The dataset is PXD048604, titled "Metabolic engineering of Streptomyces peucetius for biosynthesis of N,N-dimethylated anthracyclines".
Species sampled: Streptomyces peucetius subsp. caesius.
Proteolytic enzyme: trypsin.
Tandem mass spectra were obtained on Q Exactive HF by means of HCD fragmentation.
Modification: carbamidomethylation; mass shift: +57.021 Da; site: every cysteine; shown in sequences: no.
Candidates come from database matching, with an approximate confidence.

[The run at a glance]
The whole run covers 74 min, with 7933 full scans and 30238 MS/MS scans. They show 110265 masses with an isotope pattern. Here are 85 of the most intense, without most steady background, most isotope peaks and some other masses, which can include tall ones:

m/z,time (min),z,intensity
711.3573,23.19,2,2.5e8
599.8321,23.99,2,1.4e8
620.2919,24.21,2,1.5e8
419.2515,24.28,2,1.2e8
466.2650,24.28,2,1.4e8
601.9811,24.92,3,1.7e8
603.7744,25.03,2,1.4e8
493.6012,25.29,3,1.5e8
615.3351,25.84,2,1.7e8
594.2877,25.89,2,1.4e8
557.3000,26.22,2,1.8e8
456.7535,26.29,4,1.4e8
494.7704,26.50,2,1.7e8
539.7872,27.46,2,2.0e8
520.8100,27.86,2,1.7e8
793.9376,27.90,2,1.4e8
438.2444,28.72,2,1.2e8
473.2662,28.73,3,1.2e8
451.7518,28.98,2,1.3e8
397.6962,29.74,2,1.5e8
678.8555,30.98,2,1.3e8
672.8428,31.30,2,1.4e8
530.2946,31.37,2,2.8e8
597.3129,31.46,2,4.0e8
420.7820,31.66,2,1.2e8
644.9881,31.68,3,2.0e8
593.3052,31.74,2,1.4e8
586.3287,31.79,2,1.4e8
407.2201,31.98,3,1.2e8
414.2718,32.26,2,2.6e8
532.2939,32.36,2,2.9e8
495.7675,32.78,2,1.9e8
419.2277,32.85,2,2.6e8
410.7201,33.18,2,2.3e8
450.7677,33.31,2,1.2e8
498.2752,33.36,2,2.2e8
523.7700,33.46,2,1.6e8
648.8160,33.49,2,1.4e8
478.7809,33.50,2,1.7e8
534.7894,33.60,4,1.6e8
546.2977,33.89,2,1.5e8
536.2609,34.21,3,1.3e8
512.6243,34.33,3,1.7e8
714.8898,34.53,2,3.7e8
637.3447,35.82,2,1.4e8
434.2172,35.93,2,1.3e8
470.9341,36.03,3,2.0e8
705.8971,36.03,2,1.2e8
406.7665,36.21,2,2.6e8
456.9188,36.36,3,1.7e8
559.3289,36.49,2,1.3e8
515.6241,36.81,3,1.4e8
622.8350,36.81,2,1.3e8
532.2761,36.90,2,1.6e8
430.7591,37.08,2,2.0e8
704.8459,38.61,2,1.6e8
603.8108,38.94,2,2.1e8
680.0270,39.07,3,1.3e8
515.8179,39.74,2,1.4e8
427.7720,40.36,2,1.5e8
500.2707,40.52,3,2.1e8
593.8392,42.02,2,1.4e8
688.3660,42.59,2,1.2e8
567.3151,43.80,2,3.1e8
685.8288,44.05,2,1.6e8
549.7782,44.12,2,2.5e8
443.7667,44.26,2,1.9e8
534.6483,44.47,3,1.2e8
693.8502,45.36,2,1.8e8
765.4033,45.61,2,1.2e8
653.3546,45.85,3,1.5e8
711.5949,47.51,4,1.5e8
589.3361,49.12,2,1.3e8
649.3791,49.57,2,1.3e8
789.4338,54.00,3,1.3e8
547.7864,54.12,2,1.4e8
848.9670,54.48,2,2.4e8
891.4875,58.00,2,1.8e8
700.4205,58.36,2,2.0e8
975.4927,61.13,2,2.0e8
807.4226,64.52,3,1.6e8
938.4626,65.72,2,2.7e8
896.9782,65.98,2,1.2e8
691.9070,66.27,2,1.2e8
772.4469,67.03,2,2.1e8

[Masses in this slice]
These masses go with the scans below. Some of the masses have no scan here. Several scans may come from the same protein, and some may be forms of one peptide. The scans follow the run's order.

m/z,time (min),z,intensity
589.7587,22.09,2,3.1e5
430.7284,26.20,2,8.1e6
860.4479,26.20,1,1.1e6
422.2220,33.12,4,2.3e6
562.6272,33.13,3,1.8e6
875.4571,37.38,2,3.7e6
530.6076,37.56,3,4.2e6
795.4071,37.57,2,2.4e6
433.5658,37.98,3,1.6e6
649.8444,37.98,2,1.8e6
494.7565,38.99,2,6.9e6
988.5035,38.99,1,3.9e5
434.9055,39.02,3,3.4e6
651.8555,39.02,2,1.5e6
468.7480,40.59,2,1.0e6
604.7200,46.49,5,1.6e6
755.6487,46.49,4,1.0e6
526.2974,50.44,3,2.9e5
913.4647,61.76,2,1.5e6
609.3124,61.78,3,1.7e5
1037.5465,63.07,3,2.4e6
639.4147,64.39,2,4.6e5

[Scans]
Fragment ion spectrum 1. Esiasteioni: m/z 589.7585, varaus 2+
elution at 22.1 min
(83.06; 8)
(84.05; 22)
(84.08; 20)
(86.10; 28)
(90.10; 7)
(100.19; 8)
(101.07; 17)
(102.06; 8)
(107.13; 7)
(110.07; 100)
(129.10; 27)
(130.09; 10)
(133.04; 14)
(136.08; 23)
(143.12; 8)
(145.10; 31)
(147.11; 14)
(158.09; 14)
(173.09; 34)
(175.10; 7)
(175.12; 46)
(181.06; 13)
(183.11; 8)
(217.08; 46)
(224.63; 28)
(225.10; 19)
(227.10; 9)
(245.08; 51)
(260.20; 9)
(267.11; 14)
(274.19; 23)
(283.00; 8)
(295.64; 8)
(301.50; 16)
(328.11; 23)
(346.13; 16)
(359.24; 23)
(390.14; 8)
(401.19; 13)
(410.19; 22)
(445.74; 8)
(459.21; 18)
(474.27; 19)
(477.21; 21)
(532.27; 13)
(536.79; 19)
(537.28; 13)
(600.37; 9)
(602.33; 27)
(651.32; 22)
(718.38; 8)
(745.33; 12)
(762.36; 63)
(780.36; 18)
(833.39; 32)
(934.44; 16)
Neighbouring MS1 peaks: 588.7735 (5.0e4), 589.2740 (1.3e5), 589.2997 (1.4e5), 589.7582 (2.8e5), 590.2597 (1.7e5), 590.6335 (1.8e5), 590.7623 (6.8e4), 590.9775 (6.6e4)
Potential peptides:
1) DETACQDALR (very strong)
Marked peaks:
| m/z | ion |
|---|---|
| 84.05 | E-H2O immonium |
| 86.10 | L/I immonium |
| 101.07 | Q immonium |
| 102.06 | E immonium |
| 133.04 | C(cam) immonium |
| 158.09 | y1-NH3+ |
| 175.12 | y1+ |
| 217.08 | a2+ |
| 245.08 | b2+ |
| 328.11 | b3-H2O+ |
| 346.13 | b3+ |
| 359.24 | y3+ |
| 459.21 | y8-NH3++ |
| 474.27 | y4+ |
| 602.33 | y5+ |
| 745.33 | y6-NH3+ |
| 762.36 | y6+ |
| 833.39 | y7+ |
| 934.44 | y8+ |

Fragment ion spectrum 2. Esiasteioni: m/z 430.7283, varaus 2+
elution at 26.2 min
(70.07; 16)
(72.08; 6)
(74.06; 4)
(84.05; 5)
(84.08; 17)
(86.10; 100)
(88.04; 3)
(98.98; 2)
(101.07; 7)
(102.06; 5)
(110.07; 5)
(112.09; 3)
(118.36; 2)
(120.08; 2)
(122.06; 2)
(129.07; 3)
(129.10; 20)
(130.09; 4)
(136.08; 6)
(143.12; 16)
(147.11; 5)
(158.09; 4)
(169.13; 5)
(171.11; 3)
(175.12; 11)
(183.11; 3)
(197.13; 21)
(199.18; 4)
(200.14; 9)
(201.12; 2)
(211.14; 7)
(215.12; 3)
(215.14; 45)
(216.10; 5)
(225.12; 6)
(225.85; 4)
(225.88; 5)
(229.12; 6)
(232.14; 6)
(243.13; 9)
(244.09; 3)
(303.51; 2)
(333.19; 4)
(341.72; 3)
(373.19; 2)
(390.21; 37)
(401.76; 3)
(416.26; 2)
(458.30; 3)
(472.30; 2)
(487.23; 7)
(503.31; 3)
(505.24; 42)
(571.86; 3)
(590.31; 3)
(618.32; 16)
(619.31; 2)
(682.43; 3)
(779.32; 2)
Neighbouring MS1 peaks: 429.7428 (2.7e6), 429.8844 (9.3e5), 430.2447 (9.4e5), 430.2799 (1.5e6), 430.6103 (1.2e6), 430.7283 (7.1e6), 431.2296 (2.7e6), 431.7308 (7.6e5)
Potential peptides:
1) ELLDGTGR (very strong)
Marked peaks:
| m/z | ion |
|---|---|
| 74.06 | T immonium |
| 84.05 | E-H2O immonium |
| 86.10 | L/I immonium |
| 88.04 | D immonium |
| 102.06 | a1+ |
| 112.09 | R-NH3 immonium |
| 158.09 | y1-NH3+ |
| 175.12 | y1+ |
| 201.12 | int. LD-CO |
| 215.12 | y2-NH3+ |
| 215.14 | a2+ |
| 216.10 | int. GTG |
| 225.12 | b2-H2O+ |
| 229.12 | int. LD |
| 232.14 | y2+ |
| 243.13 | b2+ |
| 333.19 | y3+ |
| 373.19 | y4-NH3+ |
| 390.21 | y4+ |
| 487.23 | y5-H2O+ |
| 505.24 | y5+ |
| 618.32 | y6+ |

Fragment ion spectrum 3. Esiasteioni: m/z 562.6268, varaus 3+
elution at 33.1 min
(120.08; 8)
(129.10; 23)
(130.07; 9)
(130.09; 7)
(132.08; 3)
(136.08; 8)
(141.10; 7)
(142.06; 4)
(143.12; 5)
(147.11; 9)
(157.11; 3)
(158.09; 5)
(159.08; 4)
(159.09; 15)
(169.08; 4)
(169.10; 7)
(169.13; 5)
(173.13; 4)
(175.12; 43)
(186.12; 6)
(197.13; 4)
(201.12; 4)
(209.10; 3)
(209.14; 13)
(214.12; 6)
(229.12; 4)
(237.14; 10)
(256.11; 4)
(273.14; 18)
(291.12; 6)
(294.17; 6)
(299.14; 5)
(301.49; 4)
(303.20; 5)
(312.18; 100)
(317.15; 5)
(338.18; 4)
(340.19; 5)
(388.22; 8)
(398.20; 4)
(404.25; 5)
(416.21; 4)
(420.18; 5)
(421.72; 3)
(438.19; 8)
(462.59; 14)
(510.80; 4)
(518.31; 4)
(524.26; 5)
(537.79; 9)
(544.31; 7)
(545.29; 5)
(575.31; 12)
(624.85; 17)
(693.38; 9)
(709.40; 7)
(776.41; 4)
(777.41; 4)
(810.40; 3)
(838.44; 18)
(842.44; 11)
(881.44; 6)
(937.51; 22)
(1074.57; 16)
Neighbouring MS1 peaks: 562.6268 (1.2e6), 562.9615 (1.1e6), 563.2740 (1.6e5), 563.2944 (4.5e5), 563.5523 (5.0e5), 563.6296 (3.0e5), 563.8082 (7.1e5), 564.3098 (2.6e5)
Potential peptides:
1) NWHVEGLAVRPDHR (very strong)
Marked peaks:
| m/z | ion |
|---|---|
| 157.11 | y1-H2O+ |
| 158.09 | y1-NH3+ |
| 159.09 | W immonium |
| 175.12 | y1+ |
| 201.12 | int. VE-CO |
| 209.14 | int. HV-CO |
| 229.12 | int. VE |
| 237.14 | int. HV |
| 273.14 | a2+ |
| 294.17 | y2-H2O+ |
| 312.18 | y2+ |
| 420.18 | b3-H2O+ |
| 438.19 | b3+ |
| 462.59 | y12+++ |
| 510.80 | y9++ |
| 524.26 | y4+ |
| 575.31 | y10++ |
| 624.85 | y11++ |
| 693.38 | y12++ |
| 777.41 | y13-H2O++ |

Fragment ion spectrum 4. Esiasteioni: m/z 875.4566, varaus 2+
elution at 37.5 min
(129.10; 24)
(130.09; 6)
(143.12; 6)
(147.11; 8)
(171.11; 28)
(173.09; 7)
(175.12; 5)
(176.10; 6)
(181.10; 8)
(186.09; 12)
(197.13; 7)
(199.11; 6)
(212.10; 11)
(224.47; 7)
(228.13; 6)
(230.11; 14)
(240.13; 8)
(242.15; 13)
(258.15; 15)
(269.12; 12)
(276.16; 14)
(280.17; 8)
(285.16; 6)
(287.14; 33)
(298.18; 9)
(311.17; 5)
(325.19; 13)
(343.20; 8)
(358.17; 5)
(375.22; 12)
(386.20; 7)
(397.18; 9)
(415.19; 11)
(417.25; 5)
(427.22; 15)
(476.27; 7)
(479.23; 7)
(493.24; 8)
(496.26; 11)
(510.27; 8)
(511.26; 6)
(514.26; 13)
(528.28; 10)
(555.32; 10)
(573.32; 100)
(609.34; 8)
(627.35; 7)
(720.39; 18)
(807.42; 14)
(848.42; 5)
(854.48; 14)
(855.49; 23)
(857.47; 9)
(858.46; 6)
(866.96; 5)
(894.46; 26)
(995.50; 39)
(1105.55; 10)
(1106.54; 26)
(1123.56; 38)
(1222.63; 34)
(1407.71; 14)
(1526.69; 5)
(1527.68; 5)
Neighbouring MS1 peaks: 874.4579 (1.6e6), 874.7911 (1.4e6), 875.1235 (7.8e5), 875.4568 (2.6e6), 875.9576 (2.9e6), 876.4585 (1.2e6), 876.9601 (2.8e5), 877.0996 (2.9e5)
Potential peptides:
1) IGATGQVQTSSFPTVEK (very strong)
Marked peaks:
| m/z | ion |
|---|---|
| 129.10 | y1-H2O+ |
| 130.09 | y1-NH3+ |
| 143.12 | a2+ |
| 147.11 | y1+ |
| 171.11 | b2+ |
| 173.09 | int. AT |
| 181.10 | int. PT-H2O |
| 186.09 | int. GQ |
| 199.11 | int. PT |
| 212.10 | int. QT-H2O |
| 228.13 | int. QV |
| 230.11 | int. QT |
| 242.15 | b3+ |
| 258.15 | y2-H2O+ |
| 269.12 | int. TGQ-H2O |
| 276.16 | y2+ |
| 280.17 | int. PTV-H2O |
| 285.16 | int. GQV |
| 287.14 | int. TGQ |
| 298.18 | int. PTV |
| 325.19 | b4-H2O+ |
| 343.20 | b4+ |
| 358.17 | int. ATGQ |
| 375.22 | y3+ |
| 386.20 | int. TGQV |
| 427.22 | int. PTVE |
| 476.27 | y4+ |
| 510.27 | b6-H2O+ |
| 528.28 | b6+ |
| 555.32 | y5-H2O+ |
| 573.32 | y5+ |
| 609.34 | b7-H2O+ |
| 627.35 | b7+ |
| 807.42 | y7+ |
| 894.46 | y8+ |
| 995.50 | y9+ |
| 1105.55 | y10-H2O+ |
| 1106.54 | y10-NH3+ |
| 1123.56 | y10+ |
| 1222.63 | y11+ |
| 1407.71 | y13+ |

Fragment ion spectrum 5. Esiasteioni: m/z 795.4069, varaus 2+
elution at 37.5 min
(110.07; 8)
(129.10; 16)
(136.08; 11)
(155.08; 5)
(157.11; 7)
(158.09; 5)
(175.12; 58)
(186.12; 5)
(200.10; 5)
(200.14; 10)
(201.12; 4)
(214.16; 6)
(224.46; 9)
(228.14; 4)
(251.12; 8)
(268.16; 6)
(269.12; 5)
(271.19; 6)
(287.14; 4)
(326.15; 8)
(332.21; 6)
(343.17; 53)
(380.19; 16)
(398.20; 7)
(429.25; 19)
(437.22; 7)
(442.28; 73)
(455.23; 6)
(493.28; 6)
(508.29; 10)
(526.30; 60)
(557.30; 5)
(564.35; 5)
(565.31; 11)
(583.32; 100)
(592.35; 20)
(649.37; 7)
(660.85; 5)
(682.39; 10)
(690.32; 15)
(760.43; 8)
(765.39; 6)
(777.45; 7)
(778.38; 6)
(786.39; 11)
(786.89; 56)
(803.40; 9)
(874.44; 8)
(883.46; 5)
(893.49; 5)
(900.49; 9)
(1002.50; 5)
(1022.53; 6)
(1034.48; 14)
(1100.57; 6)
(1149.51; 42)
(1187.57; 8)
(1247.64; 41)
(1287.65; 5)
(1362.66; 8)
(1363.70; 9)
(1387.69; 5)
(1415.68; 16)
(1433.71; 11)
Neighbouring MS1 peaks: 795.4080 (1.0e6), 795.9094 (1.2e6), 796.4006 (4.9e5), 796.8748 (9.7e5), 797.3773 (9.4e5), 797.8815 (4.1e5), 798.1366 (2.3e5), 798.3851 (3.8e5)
Potential peptides:
1) RADFAEIAQANVER (very strong)
Marked peaks:
| m/z | ion |
|---|---|
| 157.11 | y1-H2O+ |
| 158.09 | y1-NH3+ |
| 175.12 | y1+ |
| 228.14 | b2+ |
| 287.14 | y2-NH3+ |
| 326.15 | b3-NH3+ |
| 343.17 | b3+ |
| 690.32 | b6+ |
| 786.39 | parent-H2O++ |
| 786.89 | parent-NH3++ |
| 803.40 | b7+ |
| 874.44 | b8+ |
| 883.46 | y8-NH3+ |
| 900.49 | y8+ |
| 1002.50 | b9+ |
| 1100.57 | y10+ |
| 1187.57 | b11+ |
| 1247.64 | y11+ |
| 1362.66 | y12+ |
| 1387.69 | a13+ |
| 1415.68 | b13+ |
| 1433.71 | y13+ |

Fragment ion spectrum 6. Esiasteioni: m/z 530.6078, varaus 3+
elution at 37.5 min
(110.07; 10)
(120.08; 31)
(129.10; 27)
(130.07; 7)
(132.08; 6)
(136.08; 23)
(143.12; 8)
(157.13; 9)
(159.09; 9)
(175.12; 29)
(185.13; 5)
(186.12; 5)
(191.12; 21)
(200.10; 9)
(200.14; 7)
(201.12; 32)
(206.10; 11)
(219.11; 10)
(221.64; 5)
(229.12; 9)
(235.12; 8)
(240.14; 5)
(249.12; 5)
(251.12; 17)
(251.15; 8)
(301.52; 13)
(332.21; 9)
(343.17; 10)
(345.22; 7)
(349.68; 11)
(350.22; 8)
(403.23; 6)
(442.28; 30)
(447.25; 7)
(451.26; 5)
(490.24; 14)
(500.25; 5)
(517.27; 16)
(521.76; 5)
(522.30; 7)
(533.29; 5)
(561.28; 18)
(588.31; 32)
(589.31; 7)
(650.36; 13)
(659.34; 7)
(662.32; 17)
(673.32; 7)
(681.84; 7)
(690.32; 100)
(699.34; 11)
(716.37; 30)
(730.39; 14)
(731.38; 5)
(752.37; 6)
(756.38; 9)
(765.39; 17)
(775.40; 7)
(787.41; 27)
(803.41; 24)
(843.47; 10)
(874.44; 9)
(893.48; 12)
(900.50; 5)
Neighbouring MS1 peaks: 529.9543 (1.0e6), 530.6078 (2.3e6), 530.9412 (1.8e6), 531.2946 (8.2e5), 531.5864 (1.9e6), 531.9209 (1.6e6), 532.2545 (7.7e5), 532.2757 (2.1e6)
Same neutral mass as scan 5, at another charge and at about the same time. Recurring here: scan 5's b3+, b6+, b7+, b8+, y1+ and y8+.
Potential peptides:
1) RADFAEIAQANVER (very strong)
Marked peaks:
| m/z | ion |
|---|---|
| 120.08 | F immonium |
| 157.13 | int. IA-CO |
| 175.12 | y1+ |
| 185.13 | int. IA |
| 191.12 | int. FA-CO |
| 200.10 | int. AQ |
| 201.12 | int. VE-CO |
| 219.11 | int. FA |
| 229.12 | int. VE |
| 343.17 | b3+ |
| 349.68 | y6-H2O++ |
| 403.23 | y3+ |
| 490.24 | b4+ |
| 500.25 | y4-NH3+ |
| 517.27 | y4+ |
| 533.29 | a5+ |
| 561.28 | b5+ |
| 588.31 | y5+ |
| 662.32 | a6+ |
| 673.32 | y12-NH3++ |
| 681.84 | y12++ |
| 690.32 | b6+ |
| 699.34 | y6-NH3+ |
| 716.37 | y6+ |
| 787.41 | y7+ |
| 803.41 | b7+ |
| 874.44 | b8+ |
| 900.50 | y8+ |

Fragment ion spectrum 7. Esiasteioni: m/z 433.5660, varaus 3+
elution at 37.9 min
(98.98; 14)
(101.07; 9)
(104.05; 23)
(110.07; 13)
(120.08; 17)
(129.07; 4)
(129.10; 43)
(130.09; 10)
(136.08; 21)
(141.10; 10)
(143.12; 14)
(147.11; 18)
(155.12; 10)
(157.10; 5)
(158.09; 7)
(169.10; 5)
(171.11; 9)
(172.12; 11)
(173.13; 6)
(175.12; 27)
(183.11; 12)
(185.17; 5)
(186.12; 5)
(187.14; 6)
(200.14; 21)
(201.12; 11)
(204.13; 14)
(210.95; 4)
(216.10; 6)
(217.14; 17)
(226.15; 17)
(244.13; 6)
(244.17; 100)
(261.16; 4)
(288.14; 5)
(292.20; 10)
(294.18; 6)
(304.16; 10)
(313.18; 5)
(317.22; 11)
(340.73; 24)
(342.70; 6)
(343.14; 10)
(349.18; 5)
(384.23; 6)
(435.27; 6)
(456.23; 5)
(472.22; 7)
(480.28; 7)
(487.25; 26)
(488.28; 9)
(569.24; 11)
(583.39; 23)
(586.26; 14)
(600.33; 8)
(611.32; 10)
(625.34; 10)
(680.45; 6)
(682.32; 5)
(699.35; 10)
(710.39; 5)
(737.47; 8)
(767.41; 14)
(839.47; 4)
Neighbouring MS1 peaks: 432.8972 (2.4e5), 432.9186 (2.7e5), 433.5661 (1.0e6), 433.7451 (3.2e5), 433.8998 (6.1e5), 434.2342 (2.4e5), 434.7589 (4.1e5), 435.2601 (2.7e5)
Potential peptides:
1) KDPMNLLGADPK (very strong)
Marked peaks:
| m/z | ion |
|---|---|
| 104.05 | M immonium |
| 129.10 | y1-H2O+ |
| 130.09 | y1-NH3+ |
| 147.11 | y1+ |
| 226.15 | y2-H2O+ |
| 244.13 | b2+ |
| 244.17 | y2+ |
| 343.14 | int. PMN |
| 456.23 | int. PMNL |
| 472.22 | b4+ |
| 487.25 | y5+ |
| 569.24 | b5-NH3+ |
| 586.26 | b5+ |
| 682.32 | b6-NH3+ |
| 699.35 | b6+ |
Looks chimeric with: VGVMYLGK (2+, m/z 433.75): b2+ 157.10, y2+ 204.13, y3+ 317.22, y4+ 480.28, y5+ 611.32, y7+ 767.41

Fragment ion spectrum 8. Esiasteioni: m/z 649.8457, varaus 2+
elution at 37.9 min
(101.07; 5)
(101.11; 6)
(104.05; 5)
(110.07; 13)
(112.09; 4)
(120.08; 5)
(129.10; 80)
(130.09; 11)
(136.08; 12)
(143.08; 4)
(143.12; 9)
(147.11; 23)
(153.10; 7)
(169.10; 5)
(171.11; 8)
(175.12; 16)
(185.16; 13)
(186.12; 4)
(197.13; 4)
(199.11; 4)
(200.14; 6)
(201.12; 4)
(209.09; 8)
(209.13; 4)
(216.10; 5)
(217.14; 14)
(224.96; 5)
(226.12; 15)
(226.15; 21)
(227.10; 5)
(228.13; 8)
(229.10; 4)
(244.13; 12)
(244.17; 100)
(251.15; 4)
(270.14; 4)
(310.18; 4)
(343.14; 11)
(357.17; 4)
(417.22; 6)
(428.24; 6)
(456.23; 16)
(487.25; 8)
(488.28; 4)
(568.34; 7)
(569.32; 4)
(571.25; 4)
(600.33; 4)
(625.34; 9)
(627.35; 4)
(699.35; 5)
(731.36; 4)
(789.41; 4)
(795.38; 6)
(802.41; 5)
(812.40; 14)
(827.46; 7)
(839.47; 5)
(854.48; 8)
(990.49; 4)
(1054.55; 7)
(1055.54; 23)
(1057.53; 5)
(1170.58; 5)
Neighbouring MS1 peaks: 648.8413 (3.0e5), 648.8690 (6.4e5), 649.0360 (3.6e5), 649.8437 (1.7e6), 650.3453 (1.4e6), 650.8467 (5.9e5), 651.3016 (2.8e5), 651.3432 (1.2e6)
Same neutral mass as scan 7, in a different charge state and at about the same time. Shared peaks include scan 7's b2+, b6+, y1+, y2+ and y5+.
Potential peptides:
1) KDPMNLLGADPK (very strong)
Marked peaks:
| m/z | ion |
|---|---|
| 101.11 | a1+ |
| 104.05 | M immonium |
| 129.10 | y1-H2O+ |
| 130.09 | y1-NH3+ |
| 147.11 | y1+ |
| 226.12 | b2-H2O+ |
| 226.15 | y2-H2O+ |
| 227.10 | b2-NH3+ |
| 244.13 | b2+ |
| 244.17 | y2+ |
| 343.14 | int. PMN |
| 357.17 | int. LGAD |
| 456.23 | int. PMNL |
| 487.25 | y5+ |
| 600.33 | y6+ |
| 699.35 | b6+ |
| 827.46 | y8+ |
| 1055.54 | y10+ |
| 1170.58 | y11+ |

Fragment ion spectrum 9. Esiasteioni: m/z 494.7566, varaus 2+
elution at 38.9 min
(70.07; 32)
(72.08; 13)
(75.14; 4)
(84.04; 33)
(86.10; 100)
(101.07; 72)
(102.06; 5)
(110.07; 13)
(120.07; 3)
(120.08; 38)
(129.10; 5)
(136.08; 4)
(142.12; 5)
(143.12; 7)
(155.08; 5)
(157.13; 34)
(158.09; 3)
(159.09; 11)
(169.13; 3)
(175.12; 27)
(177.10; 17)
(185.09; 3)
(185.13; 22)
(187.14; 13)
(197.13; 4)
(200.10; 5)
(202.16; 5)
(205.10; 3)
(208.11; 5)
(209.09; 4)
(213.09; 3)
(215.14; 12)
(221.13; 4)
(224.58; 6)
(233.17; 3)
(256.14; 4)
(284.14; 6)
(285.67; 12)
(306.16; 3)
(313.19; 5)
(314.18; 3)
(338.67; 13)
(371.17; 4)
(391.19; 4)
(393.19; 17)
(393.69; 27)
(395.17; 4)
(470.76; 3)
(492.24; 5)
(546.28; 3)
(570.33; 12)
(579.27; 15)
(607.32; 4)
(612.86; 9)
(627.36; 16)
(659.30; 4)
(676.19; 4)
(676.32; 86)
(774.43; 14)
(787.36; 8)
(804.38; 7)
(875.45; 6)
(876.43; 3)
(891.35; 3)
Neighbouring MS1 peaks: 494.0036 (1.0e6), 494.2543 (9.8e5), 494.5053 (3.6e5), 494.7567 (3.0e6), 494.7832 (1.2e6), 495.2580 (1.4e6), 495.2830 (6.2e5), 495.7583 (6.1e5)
Potential peptides:
1) LAQPWSMR (very strong)
Marked peaks:
| m/z | ion |
|---|---|
| 70.07 | P immonium |
| 84.04 | Q-NH3 immonium |
| 86.10 | L/I immonium |
| 101.07 | Q immonium |
| 157.13 | a2+ |
| 158.09 | y1-NH3+ |
| 159.09 | W immonium |
| 175.12 | y1+ |
| 185.13 | b2+ |
| 200.10 | int. AQ |
| 256.14 | int. PW-CO |
| 284.14 | int. PW |
| 306.16 | y2+ |
| 313.19 | b3+ |
| 338.67 | y5++ |
| 371.17 | int. PWS |
| 393.19 | y3+ |
| 393.69 | y6-H2O++ |
| 579.27 | y4+ |
| 659.30 | y5-NH3+ |
| 676.32 | y5+ |
| 787.36 | y6-NH3+ |
| 804.38 | y6+ |

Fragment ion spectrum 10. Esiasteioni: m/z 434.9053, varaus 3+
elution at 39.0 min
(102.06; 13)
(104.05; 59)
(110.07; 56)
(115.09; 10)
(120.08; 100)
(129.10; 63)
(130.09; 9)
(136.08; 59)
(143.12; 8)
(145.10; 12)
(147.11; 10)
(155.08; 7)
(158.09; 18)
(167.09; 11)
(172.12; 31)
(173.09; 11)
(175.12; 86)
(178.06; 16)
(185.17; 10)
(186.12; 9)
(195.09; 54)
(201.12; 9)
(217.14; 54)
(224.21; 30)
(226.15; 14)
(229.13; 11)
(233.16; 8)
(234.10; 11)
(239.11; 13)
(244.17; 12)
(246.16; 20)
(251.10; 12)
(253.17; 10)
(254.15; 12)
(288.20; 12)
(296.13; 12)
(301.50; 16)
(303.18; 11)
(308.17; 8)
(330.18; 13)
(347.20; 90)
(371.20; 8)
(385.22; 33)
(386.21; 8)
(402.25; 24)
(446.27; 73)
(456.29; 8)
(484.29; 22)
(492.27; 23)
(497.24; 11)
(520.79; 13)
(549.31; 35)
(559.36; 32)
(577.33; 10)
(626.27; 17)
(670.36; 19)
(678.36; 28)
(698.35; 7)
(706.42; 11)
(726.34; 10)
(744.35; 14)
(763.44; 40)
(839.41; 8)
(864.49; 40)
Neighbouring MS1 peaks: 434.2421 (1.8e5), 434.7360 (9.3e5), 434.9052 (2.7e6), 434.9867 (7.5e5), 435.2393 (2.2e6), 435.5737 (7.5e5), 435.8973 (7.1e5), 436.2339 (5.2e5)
Potential peptides:
1) MIGHTGFLVTAR (very strong)
Marked peaks:
| m/z | ion |
|---|---|
| 104.05 | M immonium |
| 110.07 | H immonium |
| 120.08 | F immonium |
| 145.10 | int. TA-CO |
| 155.08 | int. TA-H2O |
| 158.09 | y1-NH3+ |
| 167.09 | int. GH-CO |
| 173.09 | int. TA |
| 175.12 | y1+ |
| 195.09 | int. GH |
| 201.12 | int. VT |
| 217.14 | a2+ |
| 229.13 | y2-NH3+ |
| 239.11 | int. HT |
| 246.16 | y2+ |
| 296.13 | int. GHT |
| 308.17 | int. IGH |
| 330.18 | y3-NH3+ |
| 347.20 | y3+ |
| 446.27 | y4+ |
| 492.27 | y9-H2O++ |
| 520.79 | y10-H2O++ |
| 559.36 | y5+ |
| 577.33 | y11-H2O++ |
| 706.42 | y6+ |
| 726.34 | b7-H2O+ |
| 744.35 | b7+ |
| 763.44 | y7+ |
| 864.49 | y8+ |

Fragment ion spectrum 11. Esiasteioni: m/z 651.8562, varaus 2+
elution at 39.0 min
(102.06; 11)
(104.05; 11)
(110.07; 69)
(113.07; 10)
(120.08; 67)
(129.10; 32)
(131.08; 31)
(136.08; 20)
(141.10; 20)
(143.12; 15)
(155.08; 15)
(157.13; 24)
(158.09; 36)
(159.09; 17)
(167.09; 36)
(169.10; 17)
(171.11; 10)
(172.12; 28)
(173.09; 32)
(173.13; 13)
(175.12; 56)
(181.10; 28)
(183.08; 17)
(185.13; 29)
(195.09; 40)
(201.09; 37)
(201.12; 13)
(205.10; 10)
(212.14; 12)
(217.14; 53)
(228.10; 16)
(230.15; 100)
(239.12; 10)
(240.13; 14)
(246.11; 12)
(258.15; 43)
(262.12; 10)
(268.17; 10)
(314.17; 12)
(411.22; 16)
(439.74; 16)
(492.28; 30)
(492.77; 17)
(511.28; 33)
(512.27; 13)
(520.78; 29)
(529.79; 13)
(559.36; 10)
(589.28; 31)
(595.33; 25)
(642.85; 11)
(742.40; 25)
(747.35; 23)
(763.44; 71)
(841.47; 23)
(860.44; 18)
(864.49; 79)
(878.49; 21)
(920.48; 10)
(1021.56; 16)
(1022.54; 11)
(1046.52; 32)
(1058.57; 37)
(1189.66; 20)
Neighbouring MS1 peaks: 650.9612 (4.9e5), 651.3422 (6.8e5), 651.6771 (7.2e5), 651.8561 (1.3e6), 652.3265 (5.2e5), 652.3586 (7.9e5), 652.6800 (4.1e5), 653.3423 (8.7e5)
Same neutral mass as scan 10, in a different charge state and at about the same time. Recurring here: that scan's y1+, y5+, y7+ and y8+.
Potential peptides:
1) MIGHTGFLVTAR (strong)
Marked peaks:
| m/z | ion |
|---|---|
| 104.05 | M immonium |
| 110.07 | H immonium |
| 120.08 | F immonium |
| 158.09 | y1-NH3+ |
| 175.12 | y1+ |
| 217.14 | a2+ |
| 492.28 | y9-H2O++ |
| 492.77 | y9-NH3++ |
| 520.78 | y10-H2O++ |
| 529.79 | y10++ |
| 559.36 | y5+ |
| 642.85 | parent-H2O++ |
| 763.44 | y7+ |
| 864.49 | y8+ |
| 1058.57 | y10+ |

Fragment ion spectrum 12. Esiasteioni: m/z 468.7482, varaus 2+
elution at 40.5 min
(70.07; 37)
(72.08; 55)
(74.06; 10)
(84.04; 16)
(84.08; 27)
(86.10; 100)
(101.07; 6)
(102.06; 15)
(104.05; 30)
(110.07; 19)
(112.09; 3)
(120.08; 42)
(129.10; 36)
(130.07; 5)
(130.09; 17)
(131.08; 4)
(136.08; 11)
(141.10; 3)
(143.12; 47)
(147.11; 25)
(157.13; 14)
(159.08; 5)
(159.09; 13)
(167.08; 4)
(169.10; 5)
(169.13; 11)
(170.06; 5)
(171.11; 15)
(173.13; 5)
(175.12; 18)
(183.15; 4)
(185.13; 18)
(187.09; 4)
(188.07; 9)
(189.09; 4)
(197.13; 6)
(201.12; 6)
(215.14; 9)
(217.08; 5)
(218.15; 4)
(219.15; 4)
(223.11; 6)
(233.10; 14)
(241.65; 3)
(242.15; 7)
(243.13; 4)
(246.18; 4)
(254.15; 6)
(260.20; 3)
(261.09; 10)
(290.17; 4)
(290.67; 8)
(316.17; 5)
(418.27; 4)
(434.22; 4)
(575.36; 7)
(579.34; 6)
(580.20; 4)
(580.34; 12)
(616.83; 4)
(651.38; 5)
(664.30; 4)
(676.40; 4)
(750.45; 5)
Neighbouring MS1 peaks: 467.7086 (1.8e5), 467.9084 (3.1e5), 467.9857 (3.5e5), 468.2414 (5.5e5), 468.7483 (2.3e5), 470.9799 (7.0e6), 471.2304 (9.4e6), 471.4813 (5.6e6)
Potential peptides:
1) METPAFIK (very strong)
Marked peaks:
| m/z | ion |
|---|---|
| 70.07 | P immonium |
| 74.06 | T immonium |
| 84.04 | E-H2O immonium |
| 84.08 | K-NH3 immonium |
| 86.10 | L/I immonium |
| 102.06 | E immonium |
| 104.05 | M immonium |
| 120.08 | F immonium |
| 129.10 | y1-H2O+ |
| 130.09 | y1-NH3+ |
| 147.11 | y1+ |
| 233.10 | a2+ |
| 260.20 | y2+ |
| 261.09 | b2+ |
| 316.17 | int. PAF |
| 575.36 | y5+ |
| 676.40 | y6+ |

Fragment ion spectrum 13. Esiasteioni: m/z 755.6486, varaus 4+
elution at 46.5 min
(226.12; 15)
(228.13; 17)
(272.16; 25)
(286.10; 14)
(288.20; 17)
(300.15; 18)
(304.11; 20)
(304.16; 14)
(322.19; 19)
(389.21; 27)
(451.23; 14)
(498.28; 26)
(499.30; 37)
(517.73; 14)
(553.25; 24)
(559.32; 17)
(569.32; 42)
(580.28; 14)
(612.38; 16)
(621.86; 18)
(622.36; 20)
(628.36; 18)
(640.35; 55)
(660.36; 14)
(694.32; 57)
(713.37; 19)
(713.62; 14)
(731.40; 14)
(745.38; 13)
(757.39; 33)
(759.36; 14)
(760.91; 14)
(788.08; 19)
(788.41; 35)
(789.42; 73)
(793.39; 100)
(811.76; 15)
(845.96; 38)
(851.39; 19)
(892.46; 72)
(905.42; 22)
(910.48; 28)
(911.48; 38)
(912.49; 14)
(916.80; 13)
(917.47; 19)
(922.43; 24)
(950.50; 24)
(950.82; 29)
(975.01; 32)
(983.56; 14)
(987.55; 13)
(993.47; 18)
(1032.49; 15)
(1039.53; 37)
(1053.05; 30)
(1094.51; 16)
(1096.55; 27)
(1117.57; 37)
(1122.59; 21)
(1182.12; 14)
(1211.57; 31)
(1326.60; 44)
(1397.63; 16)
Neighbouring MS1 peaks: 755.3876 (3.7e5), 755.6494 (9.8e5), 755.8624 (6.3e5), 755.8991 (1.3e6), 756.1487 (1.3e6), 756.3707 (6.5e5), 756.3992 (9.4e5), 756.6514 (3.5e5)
Potential peptides:
1) GLTSDIAKEGVEELGYDRVPLHAAHSVR (very strong)
Marked peaks:
| m/z | ion |
|---|---|
| 272.16 | b3+ |
| 286.10 | int. TSD-H2O |
| 300.15 | int. DIA |
| 304.11 | int. TSD |
| 322.19 | int. LHA |
| 389.21 | y7++ |
| 498.28 | y4+ |
| 569.32 | y5+ |
| 621.86 | y11++ |
| 622.36 | y11++ M+1 |
| 640.35 | y6+ |
| 745.38 | y20+++ |
| 760.91 | y13++ |
| 788.08 | y21+++ |
| 788.41 | y21+++ M+1 |
| 789.42 | y14++ |
| 811.76 | y22+++ |
| 845.96 | y15++ |
| 910.48 | y16++ |
| 916.80 | y25+++ |
| 950.50 | y26+++ |
| 975.01 | y17++ |
| 987.55 | y9+ |
| 1053.05 | y19++ |
| 1117.57 | y20++ |
| 1182.12 | b22-NH3++ |

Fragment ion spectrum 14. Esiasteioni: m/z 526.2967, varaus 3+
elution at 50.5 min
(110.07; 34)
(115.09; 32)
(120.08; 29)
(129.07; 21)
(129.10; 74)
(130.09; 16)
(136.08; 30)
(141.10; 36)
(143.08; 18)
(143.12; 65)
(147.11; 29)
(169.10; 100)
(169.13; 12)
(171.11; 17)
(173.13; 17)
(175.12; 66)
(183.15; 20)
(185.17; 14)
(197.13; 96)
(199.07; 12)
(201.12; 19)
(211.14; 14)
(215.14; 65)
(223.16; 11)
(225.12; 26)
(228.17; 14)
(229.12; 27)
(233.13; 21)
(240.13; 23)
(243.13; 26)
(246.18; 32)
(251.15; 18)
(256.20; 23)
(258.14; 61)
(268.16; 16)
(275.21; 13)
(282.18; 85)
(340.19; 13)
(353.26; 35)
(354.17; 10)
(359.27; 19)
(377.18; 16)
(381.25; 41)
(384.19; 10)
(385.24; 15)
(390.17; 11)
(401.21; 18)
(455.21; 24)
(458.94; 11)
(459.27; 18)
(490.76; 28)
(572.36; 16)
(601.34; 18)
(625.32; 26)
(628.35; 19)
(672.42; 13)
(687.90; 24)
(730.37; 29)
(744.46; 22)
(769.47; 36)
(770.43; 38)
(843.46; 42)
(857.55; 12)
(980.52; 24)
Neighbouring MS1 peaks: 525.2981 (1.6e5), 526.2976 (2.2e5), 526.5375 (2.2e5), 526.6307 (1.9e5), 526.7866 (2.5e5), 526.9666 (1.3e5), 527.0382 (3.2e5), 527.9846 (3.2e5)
Potential peptides:
1) AAVELLHLESLPER (very strong)
Marked peaks:
| m/z | ion |
|---|---|
| 110.07 | H immonium |
| 115.09 | a2+ |
| 143.08 | b2+ |
| 175.12 | y1+ |
| 384.19 | y3-NH3+ |
| 401.21 | y3+ |
| 490.76 | y8++ |
| 601.34 | y5+ |
| 730.37 | y6+ |
| 843.46 | y7+ |
| 980.52 | y8+ |

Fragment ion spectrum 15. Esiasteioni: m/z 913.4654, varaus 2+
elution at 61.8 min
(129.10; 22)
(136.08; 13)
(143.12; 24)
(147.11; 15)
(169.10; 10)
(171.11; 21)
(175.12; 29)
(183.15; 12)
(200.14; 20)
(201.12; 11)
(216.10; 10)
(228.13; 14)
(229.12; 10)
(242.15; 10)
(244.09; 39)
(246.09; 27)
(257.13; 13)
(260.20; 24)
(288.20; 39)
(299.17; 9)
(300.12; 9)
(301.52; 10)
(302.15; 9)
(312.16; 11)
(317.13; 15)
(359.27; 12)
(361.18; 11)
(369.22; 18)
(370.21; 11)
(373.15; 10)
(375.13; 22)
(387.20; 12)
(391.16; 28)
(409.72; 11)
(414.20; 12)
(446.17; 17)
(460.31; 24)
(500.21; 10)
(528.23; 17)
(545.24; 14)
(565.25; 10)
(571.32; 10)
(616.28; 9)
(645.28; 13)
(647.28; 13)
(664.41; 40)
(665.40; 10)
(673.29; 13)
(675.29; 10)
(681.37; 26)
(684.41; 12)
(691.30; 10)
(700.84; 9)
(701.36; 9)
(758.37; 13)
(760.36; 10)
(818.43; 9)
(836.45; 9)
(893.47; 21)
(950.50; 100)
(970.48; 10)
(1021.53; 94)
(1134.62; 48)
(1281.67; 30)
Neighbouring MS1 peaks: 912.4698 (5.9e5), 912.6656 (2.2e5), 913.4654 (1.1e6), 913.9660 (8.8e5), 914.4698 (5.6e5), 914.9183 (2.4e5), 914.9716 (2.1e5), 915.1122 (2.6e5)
Potential peptides:
1) VAMNEFLAGGGDGFTVLK (very strong)
Marked peaks:
| m/z | ion |
|---|---|
| 129.10 | y1-H2O+ |
| 143.12 | a2+ |
| 147.11 | y1+ |
| 171.11 | b2+ |
| 201.12 | int. TV |
| 216.10 | int. NE-CO |
| 242.15 | int. LAG |
| 244.09 | int. NE |
| 246.09 | int. MN |
| 260.20 | y2+ |
| 299.17 | int. LAGG |
| 302.15 | b3+ |
| 317.13 | int. AMN |
| 359.27 | y3+ |
| 373.15 | int. NEF-H2O |
| 375.13 | int. MNE |
| 391.16 | int. NEF |
| 446.17 | int. AMNE |
| 460.31 | y4+ |
| 545.24 | b5+ |
| 664.41 | y6+ |
| 675.29 | b6-NH3+ |
| 836.45 | y8+ |
| 893.47 | y9+ |
| 950.50 | y10+ |
| 1021.53 | y11+ |
| 1134.62 | y12+ |
| 1281.67 | y13+ |

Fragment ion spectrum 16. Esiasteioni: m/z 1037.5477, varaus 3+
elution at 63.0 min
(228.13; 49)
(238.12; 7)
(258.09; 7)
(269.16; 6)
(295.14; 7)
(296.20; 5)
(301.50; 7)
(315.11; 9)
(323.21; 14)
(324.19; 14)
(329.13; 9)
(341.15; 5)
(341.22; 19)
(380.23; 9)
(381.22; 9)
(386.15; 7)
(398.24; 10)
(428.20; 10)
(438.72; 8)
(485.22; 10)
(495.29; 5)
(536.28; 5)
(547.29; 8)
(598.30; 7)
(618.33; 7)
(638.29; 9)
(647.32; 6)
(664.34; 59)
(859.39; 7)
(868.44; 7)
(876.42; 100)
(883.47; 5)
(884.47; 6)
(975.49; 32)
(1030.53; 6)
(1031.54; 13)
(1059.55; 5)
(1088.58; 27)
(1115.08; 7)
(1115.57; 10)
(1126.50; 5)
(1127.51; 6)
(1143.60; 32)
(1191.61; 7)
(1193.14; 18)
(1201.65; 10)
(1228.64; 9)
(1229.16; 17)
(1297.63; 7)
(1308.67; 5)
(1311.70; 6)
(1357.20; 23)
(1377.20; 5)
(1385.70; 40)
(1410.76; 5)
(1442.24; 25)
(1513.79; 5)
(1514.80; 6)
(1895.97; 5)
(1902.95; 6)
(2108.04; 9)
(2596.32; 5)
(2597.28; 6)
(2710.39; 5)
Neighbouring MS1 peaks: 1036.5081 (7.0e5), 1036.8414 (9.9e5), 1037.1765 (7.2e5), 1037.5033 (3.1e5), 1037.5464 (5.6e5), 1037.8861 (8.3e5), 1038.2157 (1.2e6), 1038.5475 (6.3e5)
Potential peptides:
1) QVLGPCAVGGLRPEYGPGTLLVPDQFVDR (very strong)
Marked peaks:
| m/z | ion |
|---|---|
| 228.13 | b2+ |
| 258.09 | int. PC |
| 315.11 | int. GPC |
| 323.21 | b3-H2O+ |
| 324.19 | b3-NH3+ |
| 329.13 | int. PCA |
| 341.15 | int. PDQ |
| 341.22 | b3+ |
| 380.23 | b4-H2O+ |
| 381.22 | b4-NH3+ |
| 386.15 | int. GPCA |
| 398.24 | b4+ |
| 428.20 | int. LGPC |
| 438.72 | y7++ |
| 485.22 | int. PCAVG |
| 495.29 | b5+ |
| 536.28 | y4+ |
| 638.29 | b6-NH3+ |
| 647.32 | y5-NH3+ |
| 664.34 | y5+ |
| 859.39 | y7-NH3+ |
| 876.42 | y7+ |
| 975.49 | y8+ |
| 1031.54 | parent-H2O+++ |
| 1059.55 | b21-H2O++ |
| 1088.58 | y9+ |
| 1115.08 | y20++ |
| 1143.60 | y21++ |
| 1191.61 | b12-NH3+ |
| 1193.14 | y22++ |
| 1201.65 | y10+ |
| 1228.64 | y23++ |
| 1308.67 | y24++ |
| 1357.20 | y25++ |
| 1377.20 | y26-NH3++ |
| 1385.70 | y26++ |
| 1442.24 | y27++ |
| 1513.79 | y14+ |
| 1514.80 | y14+ M+1 |
| 1902.95 | y17+ |

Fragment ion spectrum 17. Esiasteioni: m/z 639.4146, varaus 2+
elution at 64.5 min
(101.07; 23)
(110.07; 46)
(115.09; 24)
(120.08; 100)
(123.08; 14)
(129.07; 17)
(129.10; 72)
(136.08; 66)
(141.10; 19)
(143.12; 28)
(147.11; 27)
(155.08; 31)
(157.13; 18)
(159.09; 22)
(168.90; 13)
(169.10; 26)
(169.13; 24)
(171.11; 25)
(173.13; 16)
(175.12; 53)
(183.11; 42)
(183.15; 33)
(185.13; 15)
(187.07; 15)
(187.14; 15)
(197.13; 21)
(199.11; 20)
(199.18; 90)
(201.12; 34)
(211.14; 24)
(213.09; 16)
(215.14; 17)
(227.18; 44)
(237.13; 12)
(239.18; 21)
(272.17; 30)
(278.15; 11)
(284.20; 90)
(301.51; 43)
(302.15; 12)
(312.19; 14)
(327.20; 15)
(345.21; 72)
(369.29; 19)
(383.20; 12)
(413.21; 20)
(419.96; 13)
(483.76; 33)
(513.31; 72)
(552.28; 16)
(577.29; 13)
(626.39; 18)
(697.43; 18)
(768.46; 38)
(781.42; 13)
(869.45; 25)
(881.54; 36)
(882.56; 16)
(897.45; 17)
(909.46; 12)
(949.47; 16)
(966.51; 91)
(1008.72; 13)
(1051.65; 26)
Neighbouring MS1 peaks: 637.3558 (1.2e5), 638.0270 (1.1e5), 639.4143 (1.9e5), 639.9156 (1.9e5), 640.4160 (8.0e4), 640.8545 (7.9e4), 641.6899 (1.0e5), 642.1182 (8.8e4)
Potential peptides:
1) LLGLLAALPAPTK (very strong)
Marked peaks:
| m/z | ion |
|---|---|
| 129.10 | y1-H2O+ |
| 147.11 | y1+ |
| 199.18 | a2+ |
| 227.18 | b2+ |
| 284.20 | b3+ |
| 327.20 | y3-H2O+ |
| 345.21 | y3+ |
| 513.31 | y5+ |
| 626.39 | y6+ |
| 697.43 | y7+ |
| 768.46 | y8+ |
| 881.54 | y9+ |
| 1051.65 | y11+ |

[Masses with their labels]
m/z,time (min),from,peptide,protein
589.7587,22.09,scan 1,DETACQDALR,-
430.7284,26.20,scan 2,ELLDGTGR,-
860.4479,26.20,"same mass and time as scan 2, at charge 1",ELLDGTGR,-
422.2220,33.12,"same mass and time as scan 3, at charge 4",NWHVEGLAVRPDHR,tRNA (adenine(58)-N(1))-methyltransferase TrmI (A0ABY6I380)
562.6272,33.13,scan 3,NWHVEGLAVRPDHR,tRNA (adenine(58)-N(1))-methyltransferase TrmI (A0ABY6I380)
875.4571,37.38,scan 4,IGATGQVQTSSFPTVEK,-
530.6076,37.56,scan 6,RADFAEIAQANVER,tRNA (adenine(58)-N(1))-methyltransferase TrmI (A0ABY6I380)
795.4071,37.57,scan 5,RADFAEIAQANVER,tRNA (adenine(58)-N(1))-methyltransferase TrmI (A0ABY6I380)
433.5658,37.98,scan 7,KDPMNLLGADPK,-
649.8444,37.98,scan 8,KDPMNLLGADPK,-
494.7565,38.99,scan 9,LAQPWSMR,-
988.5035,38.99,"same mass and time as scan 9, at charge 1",LAQPWSMR,-
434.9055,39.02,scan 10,MIGHTGFLVTAR,tRNA (adenine(58)-N(1))-methyltransferase TrmI (A0ABY6I380)
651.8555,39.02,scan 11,MIGHTGFLVTAR,tRNA (adenine(58)-N(1))-methyltransferase TrmI (A0ABY6I380)
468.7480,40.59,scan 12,METPAFIK,-
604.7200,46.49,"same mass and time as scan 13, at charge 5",GLTSDIAKEGVEELGYDRVPLHAAHSVR,-
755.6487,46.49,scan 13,GLTSDIAKEGVEELGYDRVPLHAAHSVR,-
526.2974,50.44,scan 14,AAVELLHLESLPER,-
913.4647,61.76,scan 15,VAMNEFLAGGGDGFTVLK,-
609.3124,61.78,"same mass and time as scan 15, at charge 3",VAMNEFLAGGGDGFTVLK,-
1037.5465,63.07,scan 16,QVLGPCAVGGLRPEYGPGTLLVPDQFVDR,-
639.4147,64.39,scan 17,LLGLLAALPAPTK,-

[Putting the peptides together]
- Scans 3, 5, 6, 10 and 11: 3 peptides of tRNA (adenine(58)-N(1))-methyltransferase TrmI (OGH68_06905, A0ABY6I380). These scans cover residues 140-153 and 240-265 of its 295 residues.